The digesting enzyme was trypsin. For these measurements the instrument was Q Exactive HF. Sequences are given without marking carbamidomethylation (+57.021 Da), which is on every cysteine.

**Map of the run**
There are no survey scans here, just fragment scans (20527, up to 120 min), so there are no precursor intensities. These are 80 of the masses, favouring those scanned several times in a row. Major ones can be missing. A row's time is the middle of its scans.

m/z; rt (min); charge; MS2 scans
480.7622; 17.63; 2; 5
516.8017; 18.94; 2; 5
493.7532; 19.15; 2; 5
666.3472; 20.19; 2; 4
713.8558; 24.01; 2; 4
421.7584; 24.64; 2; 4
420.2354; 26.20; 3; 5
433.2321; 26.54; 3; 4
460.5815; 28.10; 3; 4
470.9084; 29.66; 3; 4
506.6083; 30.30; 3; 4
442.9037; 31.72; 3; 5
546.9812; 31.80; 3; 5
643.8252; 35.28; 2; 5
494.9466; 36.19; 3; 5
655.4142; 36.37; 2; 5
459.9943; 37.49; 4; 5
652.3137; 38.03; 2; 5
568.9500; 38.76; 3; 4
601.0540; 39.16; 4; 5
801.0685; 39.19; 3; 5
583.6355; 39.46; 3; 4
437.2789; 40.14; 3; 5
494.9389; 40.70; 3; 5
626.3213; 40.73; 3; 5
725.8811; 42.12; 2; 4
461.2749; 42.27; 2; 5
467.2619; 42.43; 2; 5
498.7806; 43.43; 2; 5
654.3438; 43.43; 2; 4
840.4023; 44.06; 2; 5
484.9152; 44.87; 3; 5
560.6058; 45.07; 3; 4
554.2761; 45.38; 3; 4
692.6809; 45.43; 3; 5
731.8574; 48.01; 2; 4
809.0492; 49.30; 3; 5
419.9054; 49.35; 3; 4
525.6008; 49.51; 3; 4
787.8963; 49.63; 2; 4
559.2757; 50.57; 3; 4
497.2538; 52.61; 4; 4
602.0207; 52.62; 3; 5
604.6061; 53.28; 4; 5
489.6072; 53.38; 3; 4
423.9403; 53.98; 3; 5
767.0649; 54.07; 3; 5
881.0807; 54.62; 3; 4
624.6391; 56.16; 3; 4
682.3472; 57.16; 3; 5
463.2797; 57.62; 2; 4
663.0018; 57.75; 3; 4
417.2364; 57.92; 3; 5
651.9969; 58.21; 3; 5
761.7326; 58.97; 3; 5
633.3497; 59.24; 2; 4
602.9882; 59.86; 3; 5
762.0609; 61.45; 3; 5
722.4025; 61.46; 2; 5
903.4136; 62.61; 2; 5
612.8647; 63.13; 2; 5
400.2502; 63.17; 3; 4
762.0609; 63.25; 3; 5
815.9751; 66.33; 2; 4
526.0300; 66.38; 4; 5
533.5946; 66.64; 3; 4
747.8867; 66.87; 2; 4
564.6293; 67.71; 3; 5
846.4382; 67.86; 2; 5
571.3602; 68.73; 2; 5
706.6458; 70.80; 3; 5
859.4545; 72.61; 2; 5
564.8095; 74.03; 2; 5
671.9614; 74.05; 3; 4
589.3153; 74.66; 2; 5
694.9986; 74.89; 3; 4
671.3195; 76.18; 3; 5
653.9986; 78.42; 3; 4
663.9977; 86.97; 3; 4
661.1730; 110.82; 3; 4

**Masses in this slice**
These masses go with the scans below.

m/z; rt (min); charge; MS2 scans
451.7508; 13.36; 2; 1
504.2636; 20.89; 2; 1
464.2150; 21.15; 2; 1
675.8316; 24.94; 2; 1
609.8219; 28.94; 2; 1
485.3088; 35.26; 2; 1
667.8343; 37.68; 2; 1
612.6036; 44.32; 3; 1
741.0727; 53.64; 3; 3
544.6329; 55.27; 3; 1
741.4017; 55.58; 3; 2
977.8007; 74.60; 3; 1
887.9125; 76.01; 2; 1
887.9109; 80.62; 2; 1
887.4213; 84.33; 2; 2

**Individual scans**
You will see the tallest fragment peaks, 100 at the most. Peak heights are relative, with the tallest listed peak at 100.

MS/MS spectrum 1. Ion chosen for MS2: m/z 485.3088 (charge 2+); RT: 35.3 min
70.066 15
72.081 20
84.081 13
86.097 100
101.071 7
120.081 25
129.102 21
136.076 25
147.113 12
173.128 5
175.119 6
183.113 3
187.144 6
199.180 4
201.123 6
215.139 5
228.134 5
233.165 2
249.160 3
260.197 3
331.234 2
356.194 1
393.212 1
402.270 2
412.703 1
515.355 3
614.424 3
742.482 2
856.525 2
Likeliest peptide: INQVLAALK
Estimated confidence: confident
Also possible: none close
Annotation: 72.081 = Imm-V, 84.081 = Imm-K-17, 86.097 = Imm-L/I, 101.071 = Imm-Q, 129.102 = y1-18, 147.113 = y1, 228.134 = b2, 260.197 = y2, 331.234 = y3, 356.194 = b3, 402.270 = y4, 515.355 = y5, 614.424 = y6, 742.482 = y7, 856.525 = y8

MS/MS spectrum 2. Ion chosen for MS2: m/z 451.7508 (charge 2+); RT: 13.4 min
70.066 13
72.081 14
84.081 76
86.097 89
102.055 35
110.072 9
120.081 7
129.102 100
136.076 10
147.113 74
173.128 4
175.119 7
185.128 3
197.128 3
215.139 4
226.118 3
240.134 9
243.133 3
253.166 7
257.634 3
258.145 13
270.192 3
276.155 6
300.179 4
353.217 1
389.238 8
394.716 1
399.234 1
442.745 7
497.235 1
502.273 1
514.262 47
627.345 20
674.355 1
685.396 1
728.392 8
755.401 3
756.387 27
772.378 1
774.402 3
Likeliest peptide: unassigned

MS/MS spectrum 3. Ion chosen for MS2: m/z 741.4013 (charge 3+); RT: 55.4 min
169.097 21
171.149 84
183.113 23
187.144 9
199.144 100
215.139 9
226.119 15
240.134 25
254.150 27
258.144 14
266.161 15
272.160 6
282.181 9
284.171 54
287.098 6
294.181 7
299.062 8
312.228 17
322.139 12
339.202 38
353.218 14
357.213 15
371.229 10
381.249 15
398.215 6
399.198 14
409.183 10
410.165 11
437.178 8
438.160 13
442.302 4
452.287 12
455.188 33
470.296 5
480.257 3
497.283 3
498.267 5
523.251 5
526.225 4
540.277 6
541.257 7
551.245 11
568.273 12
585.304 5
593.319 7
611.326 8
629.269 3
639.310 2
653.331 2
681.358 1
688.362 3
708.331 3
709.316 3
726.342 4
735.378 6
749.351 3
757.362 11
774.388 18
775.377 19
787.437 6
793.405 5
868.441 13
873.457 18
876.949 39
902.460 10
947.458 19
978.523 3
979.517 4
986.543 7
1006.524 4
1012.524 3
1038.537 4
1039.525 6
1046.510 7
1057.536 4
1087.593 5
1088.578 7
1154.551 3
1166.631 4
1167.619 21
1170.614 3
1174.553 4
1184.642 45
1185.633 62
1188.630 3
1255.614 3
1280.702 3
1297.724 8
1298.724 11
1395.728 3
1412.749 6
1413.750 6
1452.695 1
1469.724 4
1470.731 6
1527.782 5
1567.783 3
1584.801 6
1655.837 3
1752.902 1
Likeliest peptide: VVISAPAGN(+0.98)DLPTIVYNVNHK
Estimated confidence: fairly confident
Also possible: none close
Annotation: 169.097 = int(AP), 171.149 = a2, 187.144 = int(TI-28), 199.144 = b2, 215.139 = int(TI), 226.119 = int(PAG), 240.134 = int(APA), 254.150 = int(ISA-18), 266.161 = y2-18, 272.160 = int(ISA), 284.171 = y2, 312.228 = b3, 371.229 = int(VISA), 381.249 = b4-18, 398.215 = y3, 442.302 = a5, 452.287 = b5-18, 470.296 = b5, 480.257 = y4-17, 497.283 = y4, 611.326 = y5, 688.362 = int(PTIVYN), 757.362 = y6-17, 774.388 = y6, 793.405 = b9-17, 868.441 = y16-17^2, 873.457 = y7, 876.949 = y16^2, 986.543 = y8, 1012.524 = y19^2, 1038.537 = b11, 1087.593 = y9, 1166.631 = y10-18, 1167.619 = y10-17, 1184.642 = y10, 1280.702 = y11-17, 1297.724 = y11, 1298.724 = y11 isotope, 1395.728 = y12-17, 1412.749 = y12, 1413.750 = y12 isotope, 1527.782 = y13, 1567.783 = y14-17, 1584.801 = y14, 1655.837 = y15, 1752.902 = y16

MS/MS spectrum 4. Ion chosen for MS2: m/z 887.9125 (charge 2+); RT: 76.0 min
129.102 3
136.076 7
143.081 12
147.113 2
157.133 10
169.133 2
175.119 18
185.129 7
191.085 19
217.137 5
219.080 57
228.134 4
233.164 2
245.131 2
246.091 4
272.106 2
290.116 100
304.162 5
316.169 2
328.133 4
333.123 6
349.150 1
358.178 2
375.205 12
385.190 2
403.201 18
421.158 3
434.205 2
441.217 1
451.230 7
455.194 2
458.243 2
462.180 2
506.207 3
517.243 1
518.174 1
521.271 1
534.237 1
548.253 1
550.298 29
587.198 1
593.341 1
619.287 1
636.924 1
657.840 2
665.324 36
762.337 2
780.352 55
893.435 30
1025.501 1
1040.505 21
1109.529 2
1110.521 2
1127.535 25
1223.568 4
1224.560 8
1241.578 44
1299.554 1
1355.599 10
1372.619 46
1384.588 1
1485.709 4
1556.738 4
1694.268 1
Likeliest peptide: AMSIMNSFVN(+0.98)DLFER
Estimated confidence: fairly confident
Also possible: none close
Annotation: 175.119 = y1, 191.085 = int(MS-28), 217.137 = int(IM-28), 219.080 = int(MS), 245.131 = int(IM), 246.091 = int(MN), 272.106 = b3-18, 290.116 = b3, 304.162 = y2, 333.123 = int(MNS), 349.150 = int(NSF), 375.205 = a4, 385.190 = b4-18, 403.201 = b4, 434.205 = y3-17, 451.230 = y3, 534.237 = b5, 893.435 = y7, 1040.505 = y8, 1109.529 = y9-18, 1127.535 = y9, 1223.568 = y10-18, 1224.560 = y10-17, 1241.578 = y10, 1355.599 = y11-17, 1372.619 = y11, 1485.709 = y12

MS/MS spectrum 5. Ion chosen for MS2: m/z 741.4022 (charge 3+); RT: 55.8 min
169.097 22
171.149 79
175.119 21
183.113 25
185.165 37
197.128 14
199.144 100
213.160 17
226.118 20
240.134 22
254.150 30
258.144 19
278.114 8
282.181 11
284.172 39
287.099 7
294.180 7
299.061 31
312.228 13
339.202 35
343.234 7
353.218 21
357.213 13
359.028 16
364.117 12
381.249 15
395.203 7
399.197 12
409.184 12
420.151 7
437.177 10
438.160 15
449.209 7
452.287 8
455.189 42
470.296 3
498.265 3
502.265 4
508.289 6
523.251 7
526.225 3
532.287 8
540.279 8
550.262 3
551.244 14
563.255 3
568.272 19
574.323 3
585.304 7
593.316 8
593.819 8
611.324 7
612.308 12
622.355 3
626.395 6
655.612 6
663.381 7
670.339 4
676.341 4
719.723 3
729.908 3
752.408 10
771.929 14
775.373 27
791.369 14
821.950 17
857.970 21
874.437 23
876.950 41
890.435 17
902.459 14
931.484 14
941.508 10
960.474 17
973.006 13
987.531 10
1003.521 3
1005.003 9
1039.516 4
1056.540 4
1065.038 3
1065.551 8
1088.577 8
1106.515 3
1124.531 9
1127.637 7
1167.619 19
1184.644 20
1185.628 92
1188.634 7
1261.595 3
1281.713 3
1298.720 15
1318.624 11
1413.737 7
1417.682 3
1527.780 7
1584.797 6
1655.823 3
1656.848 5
Same precursor as scan 3 and at about the same time. A modification may sit on another residue here, which would move the fragments between the two sites. The peaks in common include scan 3's b2, b3, b5, y2, y13, y14, y15 and y16^2.
Likeliest peptide: VVISAPAGNDLPTIVYNVN(+0.98)HK
Estimated confidence: confident
Also possible: none close
Annotation: 171.149 = a2, 199.144 = b2, 226.118 = int(PAG), 240.134 = int(APA), 284.172 = y2, 287.099 = int(GND), 312.228 = b3, 381.249 = b4-18, 399.197 = y3, 452.287 = b5-18, 455.189 = int(PAGND), 470.296 = b5, 498.265 = y4, 568.272 = int(PAGNDL), 574.323 = int(PTIVY), 593.316 = y10^2, 593.819 = y10^2 isotope, 612.308 = y5, 775.373 = y6, 874.437 = y7, 876.950 = y16^2, 987.531 = y8, 1003.521 = y19-18^2, 1088.577 = y9, 1167.619 = y10-18, 1185.628 = y10, 1298.720 = y11, 1413.737 = y12, 1527.780 = y13, 1584.797 = y14, 1655.823 = y15

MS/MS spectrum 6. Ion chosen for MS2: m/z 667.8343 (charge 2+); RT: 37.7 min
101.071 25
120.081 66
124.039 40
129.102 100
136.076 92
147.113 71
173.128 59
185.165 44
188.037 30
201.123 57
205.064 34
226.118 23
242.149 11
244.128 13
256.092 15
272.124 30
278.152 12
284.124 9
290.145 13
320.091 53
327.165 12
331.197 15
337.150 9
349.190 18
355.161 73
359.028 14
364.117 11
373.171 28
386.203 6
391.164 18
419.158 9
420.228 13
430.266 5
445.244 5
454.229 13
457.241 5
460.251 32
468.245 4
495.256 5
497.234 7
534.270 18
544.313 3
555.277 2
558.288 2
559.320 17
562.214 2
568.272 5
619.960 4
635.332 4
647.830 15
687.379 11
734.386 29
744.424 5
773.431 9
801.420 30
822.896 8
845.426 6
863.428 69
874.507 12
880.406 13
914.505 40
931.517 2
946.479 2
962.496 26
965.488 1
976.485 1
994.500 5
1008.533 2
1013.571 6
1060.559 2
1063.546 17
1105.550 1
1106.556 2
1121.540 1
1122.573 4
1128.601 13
Likeliest peptide: GDVTVESINAAMK
Estimated confidence: confident
Also possible: none close
Annotation: 129.102 = y1-18, 147.113 = y1, 244.128 = a3, 272.124 = b3, 278.152 = y2, 349.190 = y3, 355.161 = b4-18, 373.171 = b4, 386.203 = int(SINA), 420.228 = y4, 454.229 = b5-18, 534.270 = y5, 734.386 = y7, 863.428 = y8, 962.496 = y9, 1063.546 = y10

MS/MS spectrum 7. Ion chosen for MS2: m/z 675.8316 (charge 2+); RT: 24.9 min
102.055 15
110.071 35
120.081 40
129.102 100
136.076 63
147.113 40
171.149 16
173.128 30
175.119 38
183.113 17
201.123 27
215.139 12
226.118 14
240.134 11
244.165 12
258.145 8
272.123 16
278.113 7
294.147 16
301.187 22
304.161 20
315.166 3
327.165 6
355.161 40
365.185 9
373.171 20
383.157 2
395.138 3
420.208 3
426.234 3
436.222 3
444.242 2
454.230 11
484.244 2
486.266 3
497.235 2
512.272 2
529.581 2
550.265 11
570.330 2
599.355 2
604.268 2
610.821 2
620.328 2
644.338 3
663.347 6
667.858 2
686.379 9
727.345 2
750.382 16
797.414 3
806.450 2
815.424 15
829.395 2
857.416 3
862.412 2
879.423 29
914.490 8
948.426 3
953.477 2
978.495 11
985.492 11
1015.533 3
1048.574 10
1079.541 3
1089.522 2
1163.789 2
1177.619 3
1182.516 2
Compared with scan 6, this peptide measures about 15.99 Da heavier. Shared peaks include that scan's b3, b4 and y1. Moved by the same mass: scan 6's y2 to 294.147, y3 to 365.185, y4 to 436.222, y5 to 550.265, y7 to 750.382.
Likeliest peptide: GDVTVESINAAM(+15.99)K
Estimated confidence: confident
Also possible: none close
Annotation: 102.055 = Imm-E, 129.102 = y1-18, 147.113 = y1, 272.123 = b3, 294.147 = y2, 301.187 = y3-64, 315.166 = int(SIN), 355.161 = b4-18, 365.185 = y3, 373.171 = b4, 436.222 = y4, 454.230 = b5-18, 486.266 = y5-64, 550.265 = y5, 663.347 = y6, 686.379 = y7-64, 750.382 = y7, 815.424 = y8-64, 879.423 = y8, 914.490 = y9-64, 978.495 = y9, 1079.541 = y10

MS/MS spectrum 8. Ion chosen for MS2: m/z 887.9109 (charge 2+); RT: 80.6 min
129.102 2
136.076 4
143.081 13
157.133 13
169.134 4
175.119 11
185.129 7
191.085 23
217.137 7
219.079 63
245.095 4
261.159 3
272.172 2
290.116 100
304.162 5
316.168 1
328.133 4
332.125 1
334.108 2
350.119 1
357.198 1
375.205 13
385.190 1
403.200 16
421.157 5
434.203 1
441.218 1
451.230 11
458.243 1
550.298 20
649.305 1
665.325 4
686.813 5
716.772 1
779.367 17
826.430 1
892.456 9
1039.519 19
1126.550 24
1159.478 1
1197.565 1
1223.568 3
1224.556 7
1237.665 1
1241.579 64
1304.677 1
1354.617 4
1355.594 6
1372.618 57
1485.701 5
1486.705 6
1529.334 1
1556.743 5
The same precursor as scan 4, but 5 min later. A modification may sit on another residue here, which would move the fragments between the two sites. Shared peaks include that scan's b3, b4, y1, y2, y3, y10, y11 and y12.
Likeliest peptide: AMSIMN(+0.98)SFVNDLFER
Estimated confidence: confident
Also possible: none close
Annotation: 175.119 = y1, 191.085 = int(MS-28), 219.079 = int(MS), 261.159 = int(LF), 290.116 = b3, 304.162 = y2, 334.108 = int(MN(+0.98)S), 375.205 = a4, 385.190 = b4-18, 403.200 = b4, 434.203 = y3-17, 451.230 = y3, 686.813 = y11^2, 892.456 = y7, 1039.519 = y8, 1126.550 = y9, 1223.568 = y10-18, 1224.556 = y10-17, 1241.579 = y10, 1354.617 = y11-18, 1355.594 = y11-17, 1372.618 = y11, 1485.701 = y12, 1486.705 = y12 isotope

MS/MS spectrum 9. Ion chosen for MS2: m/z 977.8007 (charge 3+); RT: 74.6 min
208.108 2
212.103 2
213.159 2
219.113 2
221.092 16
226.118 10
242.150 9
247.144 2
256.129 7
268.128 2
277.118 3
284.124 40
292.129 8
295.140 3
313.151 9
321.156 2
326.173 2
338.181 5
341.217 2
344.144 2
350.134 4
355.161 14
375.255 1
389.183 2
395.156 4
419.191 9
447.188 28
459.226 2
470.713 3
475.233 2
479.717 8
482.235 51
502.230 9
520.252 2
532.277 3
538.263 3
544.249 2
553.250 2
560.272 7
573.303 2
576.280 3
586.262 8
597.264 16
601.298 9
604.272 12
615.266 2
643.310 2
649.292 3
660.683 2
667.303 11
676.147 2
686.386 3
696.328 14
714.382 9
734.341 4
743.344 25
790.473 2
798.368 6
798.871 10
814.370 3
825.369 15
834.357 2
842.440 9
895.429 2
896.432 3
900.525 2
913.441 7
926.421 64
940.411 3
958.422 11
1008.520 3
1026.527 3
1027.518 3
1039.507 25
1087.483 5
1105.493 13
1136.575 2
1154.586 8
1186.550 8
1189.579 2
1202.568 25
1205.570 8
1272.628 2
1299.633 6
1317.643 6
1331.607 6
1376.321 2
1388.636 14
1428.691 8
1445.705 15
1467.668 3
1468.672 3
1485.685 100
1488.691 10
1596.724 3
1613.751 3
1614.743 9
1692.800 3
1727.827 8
Likeliest peptide: unidentified

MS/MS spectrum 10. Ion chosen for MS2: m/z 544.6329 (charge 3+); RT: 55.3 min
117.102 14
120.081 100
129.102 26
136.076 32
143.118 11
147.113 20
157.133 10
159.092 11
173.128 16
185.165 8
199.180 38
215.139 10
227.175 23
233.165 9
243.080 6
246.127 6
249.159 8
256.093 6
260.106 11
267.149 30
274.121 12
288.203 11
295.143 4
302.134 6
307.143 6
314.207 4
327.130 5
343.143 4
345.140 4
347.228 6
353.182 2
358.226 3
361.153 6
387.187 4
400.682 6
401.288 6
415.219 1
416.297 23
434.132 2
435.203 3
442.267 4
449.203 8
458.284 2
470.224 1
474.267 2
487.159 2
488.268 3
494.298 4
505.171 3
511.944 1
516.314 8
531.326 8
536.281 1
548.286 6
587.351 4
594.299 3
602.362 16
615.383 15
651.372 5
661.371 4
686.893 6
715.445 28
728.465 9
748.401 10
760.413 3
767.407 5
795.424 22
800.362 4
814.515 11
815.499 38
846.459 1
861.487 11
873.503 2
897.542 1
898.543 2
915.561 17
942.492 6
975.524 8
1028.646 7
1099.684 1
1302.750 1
Likeliest peptide: VCADSALTVLADLRK
Estimated confidence: confident
Also possible: none close
Annotation: 129.102 = y1-18, 147.113 = y1, 260.106 = b2, 314.207 = int(LTV), 345.140 = int(ADSA), 358.226 = y6^2, 387.187 = int(DSAL), 416.297 = y3, 434.132 = int(CADS), 458.284 = y8^2, 531.326 = y4, 602.362 = y5, 651.372 = y12^2, 686.893 = y13^2, 715.445 = y6, 800.362 = b8-18, 814.515 = y7, 898.543 = y8-17, 915.561 = y8, 1028.646 = y9, 1099.684 = y10

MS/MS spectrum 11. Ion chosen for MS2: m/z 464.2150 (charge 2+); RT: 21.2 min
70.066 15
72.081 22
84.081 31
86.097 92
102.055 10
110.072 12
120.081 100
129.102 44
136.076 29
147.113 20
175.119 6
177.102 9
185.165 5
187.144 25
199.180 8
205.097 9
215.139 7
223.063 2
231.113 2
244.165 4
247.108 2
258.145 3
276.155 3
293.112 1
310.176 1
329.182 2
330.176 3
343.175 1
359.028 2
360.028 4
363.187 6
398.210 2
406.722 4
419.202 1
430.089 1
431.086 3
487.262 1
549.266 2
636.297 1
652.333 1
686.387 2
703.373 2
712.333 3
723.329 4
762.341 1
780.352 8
Likeliest peptide: FGSSWSEK
Estimated confidence: confident
Also possible: none close
Annotation: 84.081 = Imm-K-17, 102.055 = Imm-E, 120.081 = Imm-F, 129.102 = y1-18, 147.113 = y1, 177.102 = a2, 205.097 = b2, 258.145 = y2-18, 276.155 = y2, 363.187 = y3, 549.266 = y4, 636.297 = y5, 723.329 = y6, 762.341 = y7-18, 780.352 = y7

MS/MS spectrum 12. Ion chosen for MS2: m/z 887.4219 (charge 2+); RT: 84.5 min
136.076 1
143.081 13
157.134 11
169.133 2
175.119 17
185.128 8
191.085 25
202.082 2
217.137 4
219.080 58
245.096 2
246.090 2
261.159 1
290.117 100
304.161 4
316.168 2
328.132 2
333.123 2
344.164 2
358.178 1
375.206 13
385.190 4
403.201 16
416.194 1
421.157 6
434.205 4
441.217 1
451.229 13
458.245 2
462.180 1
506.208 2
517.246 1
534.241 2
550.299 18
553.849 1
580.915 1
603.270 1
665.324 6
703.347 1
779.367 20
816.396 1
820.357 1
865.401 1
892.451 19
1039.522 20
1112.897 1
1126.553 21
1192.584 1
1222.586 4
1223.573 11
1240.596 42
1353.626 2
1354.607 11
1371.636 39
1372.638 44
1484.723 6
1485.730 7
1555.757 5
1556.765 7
Compared with scan 8, this peptide measures about 0.98 Da lighter. Recurring here: scan 8's b3, b4, y1, y2, y3, y7, y8 and y9. Moved by the same mass: that scan's y10 to 1240.596, y11 to 1371.636, y12 to 1484.723.
Likeliest peptide: AMSIMNSFVNDLFER
Estimated confidence: confident
Also possible: none close
Annotation: 175.119 = y1, 191.085 = int(MS-28), 202.082 = int(NS), 219.080 = int(MS), 246.090 = int(MN), 261.159 = int(LF), 290.117 = b3, 304.161 = y2, 333.123 = int(MNS), 375.206 = a4, 385.190 = b4-18, 403.201 = b4, 434.205 = y3-17, 451.229 = y3, 534.241 = b5, 892.451 = y7, 1039.522 = y8, 1126.553 = y9, 1222.586 = y10-18, 1223.573 = y10-17, 1240.596 = y10, 1353.626 = y11-18, 1354.607 = y11-17, 1371.636 = y11, 1372.638 = y11 isotope, 1484.723 = y12, 1485.730 = y12 isotope

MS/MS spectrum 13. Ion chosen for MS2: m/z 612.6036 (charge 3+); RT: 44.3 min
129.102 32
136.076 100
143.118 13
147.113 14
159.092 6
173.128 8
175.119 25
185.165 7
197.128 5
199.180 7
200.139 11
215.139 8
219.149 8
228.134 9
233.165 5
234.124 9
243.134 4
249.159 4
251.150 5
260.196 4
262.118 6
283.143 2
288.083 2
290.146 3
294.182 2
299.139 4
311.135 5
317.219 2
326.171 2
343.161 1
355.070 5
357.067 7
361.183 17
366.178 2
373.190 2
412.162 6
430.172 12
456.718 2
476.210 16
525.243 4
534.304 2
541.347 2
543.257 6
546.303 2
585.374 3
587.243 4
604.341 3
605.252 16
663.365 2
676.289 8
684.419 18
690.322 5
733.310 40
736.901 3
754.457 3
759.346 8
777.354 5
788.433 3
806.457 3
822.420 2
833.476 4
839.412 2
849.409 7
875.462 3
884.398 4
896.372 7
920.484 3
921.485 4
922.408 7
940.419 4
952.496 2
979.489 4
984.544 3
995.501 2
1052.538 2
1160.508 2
Likeliest peptide: EYHLFSYYGAEDADR
Estimated confidence: confident
Also possible: none close
Annotation: 136.076 = Imm-Y, 175.119 = y1, 251.150 = int(HL), 290.146 = y2, 361.183 = y3, 412.162 = b3-18, 430.172 = b3, 476.210 = y4, 525.243 = b4-18, 543.257 = b4, 587.243 = y5-18, 605.252 = y5, 676.289 = y6, 690.322 = b5, 733.310 = y7, 759.346 = b6-18, 777.354 = b6, 896.372 = y8, 922.408 = b7-18, 940.419 = b7, 1160.508 = b9

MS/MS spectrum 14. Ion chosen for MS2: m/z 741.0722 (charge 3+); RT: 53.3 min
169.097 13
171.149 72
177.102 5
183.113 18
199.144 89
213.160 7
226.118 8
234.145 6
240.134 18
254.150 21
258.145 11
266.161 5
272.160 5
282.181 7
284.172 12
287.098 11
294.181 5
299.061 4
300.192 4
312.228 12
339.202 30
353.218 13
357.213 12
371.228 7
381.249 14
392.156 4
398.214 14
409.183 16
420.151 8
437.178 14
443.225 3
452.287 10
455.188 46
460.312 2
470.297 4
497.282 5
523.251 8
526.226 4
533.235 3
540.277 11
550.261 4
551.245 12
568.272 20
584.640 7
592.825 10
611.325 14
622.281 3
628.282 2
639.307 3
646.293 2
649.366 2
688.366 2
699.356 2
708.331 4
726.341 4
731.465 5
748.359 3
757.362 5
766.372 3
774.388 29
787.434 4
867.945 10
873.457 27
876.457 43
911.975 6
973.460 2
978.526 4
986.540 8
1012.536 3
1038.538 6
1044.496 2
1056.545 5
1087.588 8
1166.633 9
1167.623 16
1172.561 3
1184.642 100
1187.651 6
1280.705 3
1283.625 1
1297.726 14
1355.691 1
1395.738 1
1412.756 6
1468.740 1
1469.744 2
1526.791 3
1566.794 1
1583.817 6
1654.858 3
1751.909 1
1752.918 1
Against scan 3, the neutral mass is about 0.99 Da lighter. Shared peaks include scan 3's y5, y6, y7, y8, y9, y10, y11 and y12. Shifted by that mass, divided by the ion's charge: scan 3's y13 to 1526.791, y14 to 1583.817, y15 to 1654.858, y16 to 1751.909, y16^2 to 876.457.
Likeliest peptide: VVISAPAGNDLPTIVYNVNHK
Estimated confidence: confident
Also possible: none close
Annotation: 169.097 = int(AP), 171.149 = a2, 199.144 = b2, 213.160 = int(VI), 226.118 = int(PAG), 240.134 = int(APA), 254.150 = int(ISA-18), 266.161 = y2-18, 272.160 = int(ISA), 282.181 = int(VIS-18), 284.172 = y2, 287.098 = int(GND), 300.192 = int(VIS), 312.228 = b3, 371.228 = int(VISA), 381.249 = b4-18, 398.214 = y3, 452.287 = b5-18, 455.188 = int(PAGND), 470.297 = b5, 497.282 = y4, 568.272 = int(PAGNDL), 592.825 = y10^2, 611.325 = y5, 649.366 = y11^2, 688.366 = int(PTIVYN), 757.362 = y6-17, 774.388 = y6, 867.945 = y16-17^2, 873.457 = y7, 876.457 = y16^2, 911.975 = y17^2, 986.540 = y8, 1087.588 = y9, 1166.633 = y10-18, 1167.623 = y10-17, 1184.642 = y10, 1280.705 = y11-17, 1297.726 = y11, 1395.738 = y12-17, 1412.756 = y12, 1526.791 = y13, 1566.794 = y14-17, 1583.817 = y14, 1654.858 = y15, 1751.909 = y16, 1752.918 = y16 isotope

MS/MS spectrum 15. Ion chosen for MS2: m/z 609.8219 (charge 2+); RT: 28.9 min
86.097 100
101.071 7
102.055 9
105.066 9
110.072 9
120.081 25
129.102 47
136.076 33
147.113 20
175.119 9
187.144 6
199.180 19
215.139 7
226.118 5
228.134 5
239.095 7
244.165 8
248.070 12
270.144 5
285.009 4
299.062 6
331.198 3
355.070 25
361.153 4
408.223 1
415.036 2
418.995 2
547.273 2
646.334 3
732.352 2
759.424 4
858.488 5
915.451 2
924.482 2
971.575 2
Likeliest peptide: SCIVIVSESPK
Estimated confidence: confident
Also possible: none close
Annotation: 86.097 = Imm-L/I, 102.055 = Imm-E, 129.102 = y1-18, 147.113 = y1, 244.165 = y2, 248.070 = b2, 331.198 = y3, 361.153 = b3, 547.273 = y5, 646.334 = y6, 759.424 = y7, 858.488 = y8, 971.575 = y9

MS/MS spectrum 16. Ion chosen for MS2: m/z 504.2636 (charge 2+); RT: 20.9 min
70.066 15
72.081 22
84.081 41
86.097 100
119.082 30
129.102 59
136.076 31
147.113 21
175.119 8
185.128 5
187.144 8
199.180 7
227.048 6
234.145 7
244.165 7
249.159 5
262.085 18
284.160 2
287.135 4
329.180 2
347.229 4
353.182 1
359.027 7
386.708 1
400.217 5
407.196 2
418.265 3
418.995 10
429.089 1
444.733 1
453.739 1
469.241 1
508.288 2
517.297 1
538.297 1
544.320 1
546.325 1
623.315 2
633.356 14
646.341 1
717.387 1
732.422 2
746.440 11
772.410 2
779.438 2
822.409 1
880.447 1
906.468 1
Likeliest peptide: TCISQALSK
Estimated confidence: confident
Also possible: none close
Annotation: 84.081 = Imm-K-17, 86.097 = Imm-L/I, 129.102 = y1-18, 147.113 = y1, 234.145 = y2, 262.085 = b2, 287.135 = int(SQA), 329.180 = int(ISQ), 347.229 = y3, 400.217 = int(ISQA), 418.265 = y4, 444.733 = y8-18^2, 453.739 = y8^2, 546.325 = y5, 633.356 = y6, 746.440 = y7, 906.468 = y8

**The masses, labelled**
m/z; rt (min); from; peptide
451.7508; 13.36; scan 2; unlabelled
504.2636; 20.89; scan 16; TCISQALSK
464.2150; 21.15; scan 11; FGSSWSEK
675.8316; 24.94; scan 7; GDVTVESINAAM(+15.99)K
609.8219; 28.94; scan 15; SCIVIVSESPK
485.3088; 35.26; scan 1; INQVLAALK
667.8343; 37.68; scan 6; GDVTVESINAAMK
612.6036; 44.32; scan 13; EYHLFSYYGAEDADR
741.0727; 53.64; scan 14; VVISAPAGNDLPTIVYNVNHK
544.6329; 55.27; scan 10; VCADSALTVLADLRK
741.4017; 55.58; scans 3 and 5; VVISAPAGNDLPTIVYNVN(+0.98)HK
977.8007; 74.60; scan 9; unlabelled
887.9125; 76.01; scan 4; AMSIMNSFVN(+0.98)DLFER
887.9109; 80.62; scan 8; AMSIMN(+0.98)SFVNDLFER
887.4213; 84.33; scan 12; AMSIMNSFVNDLFER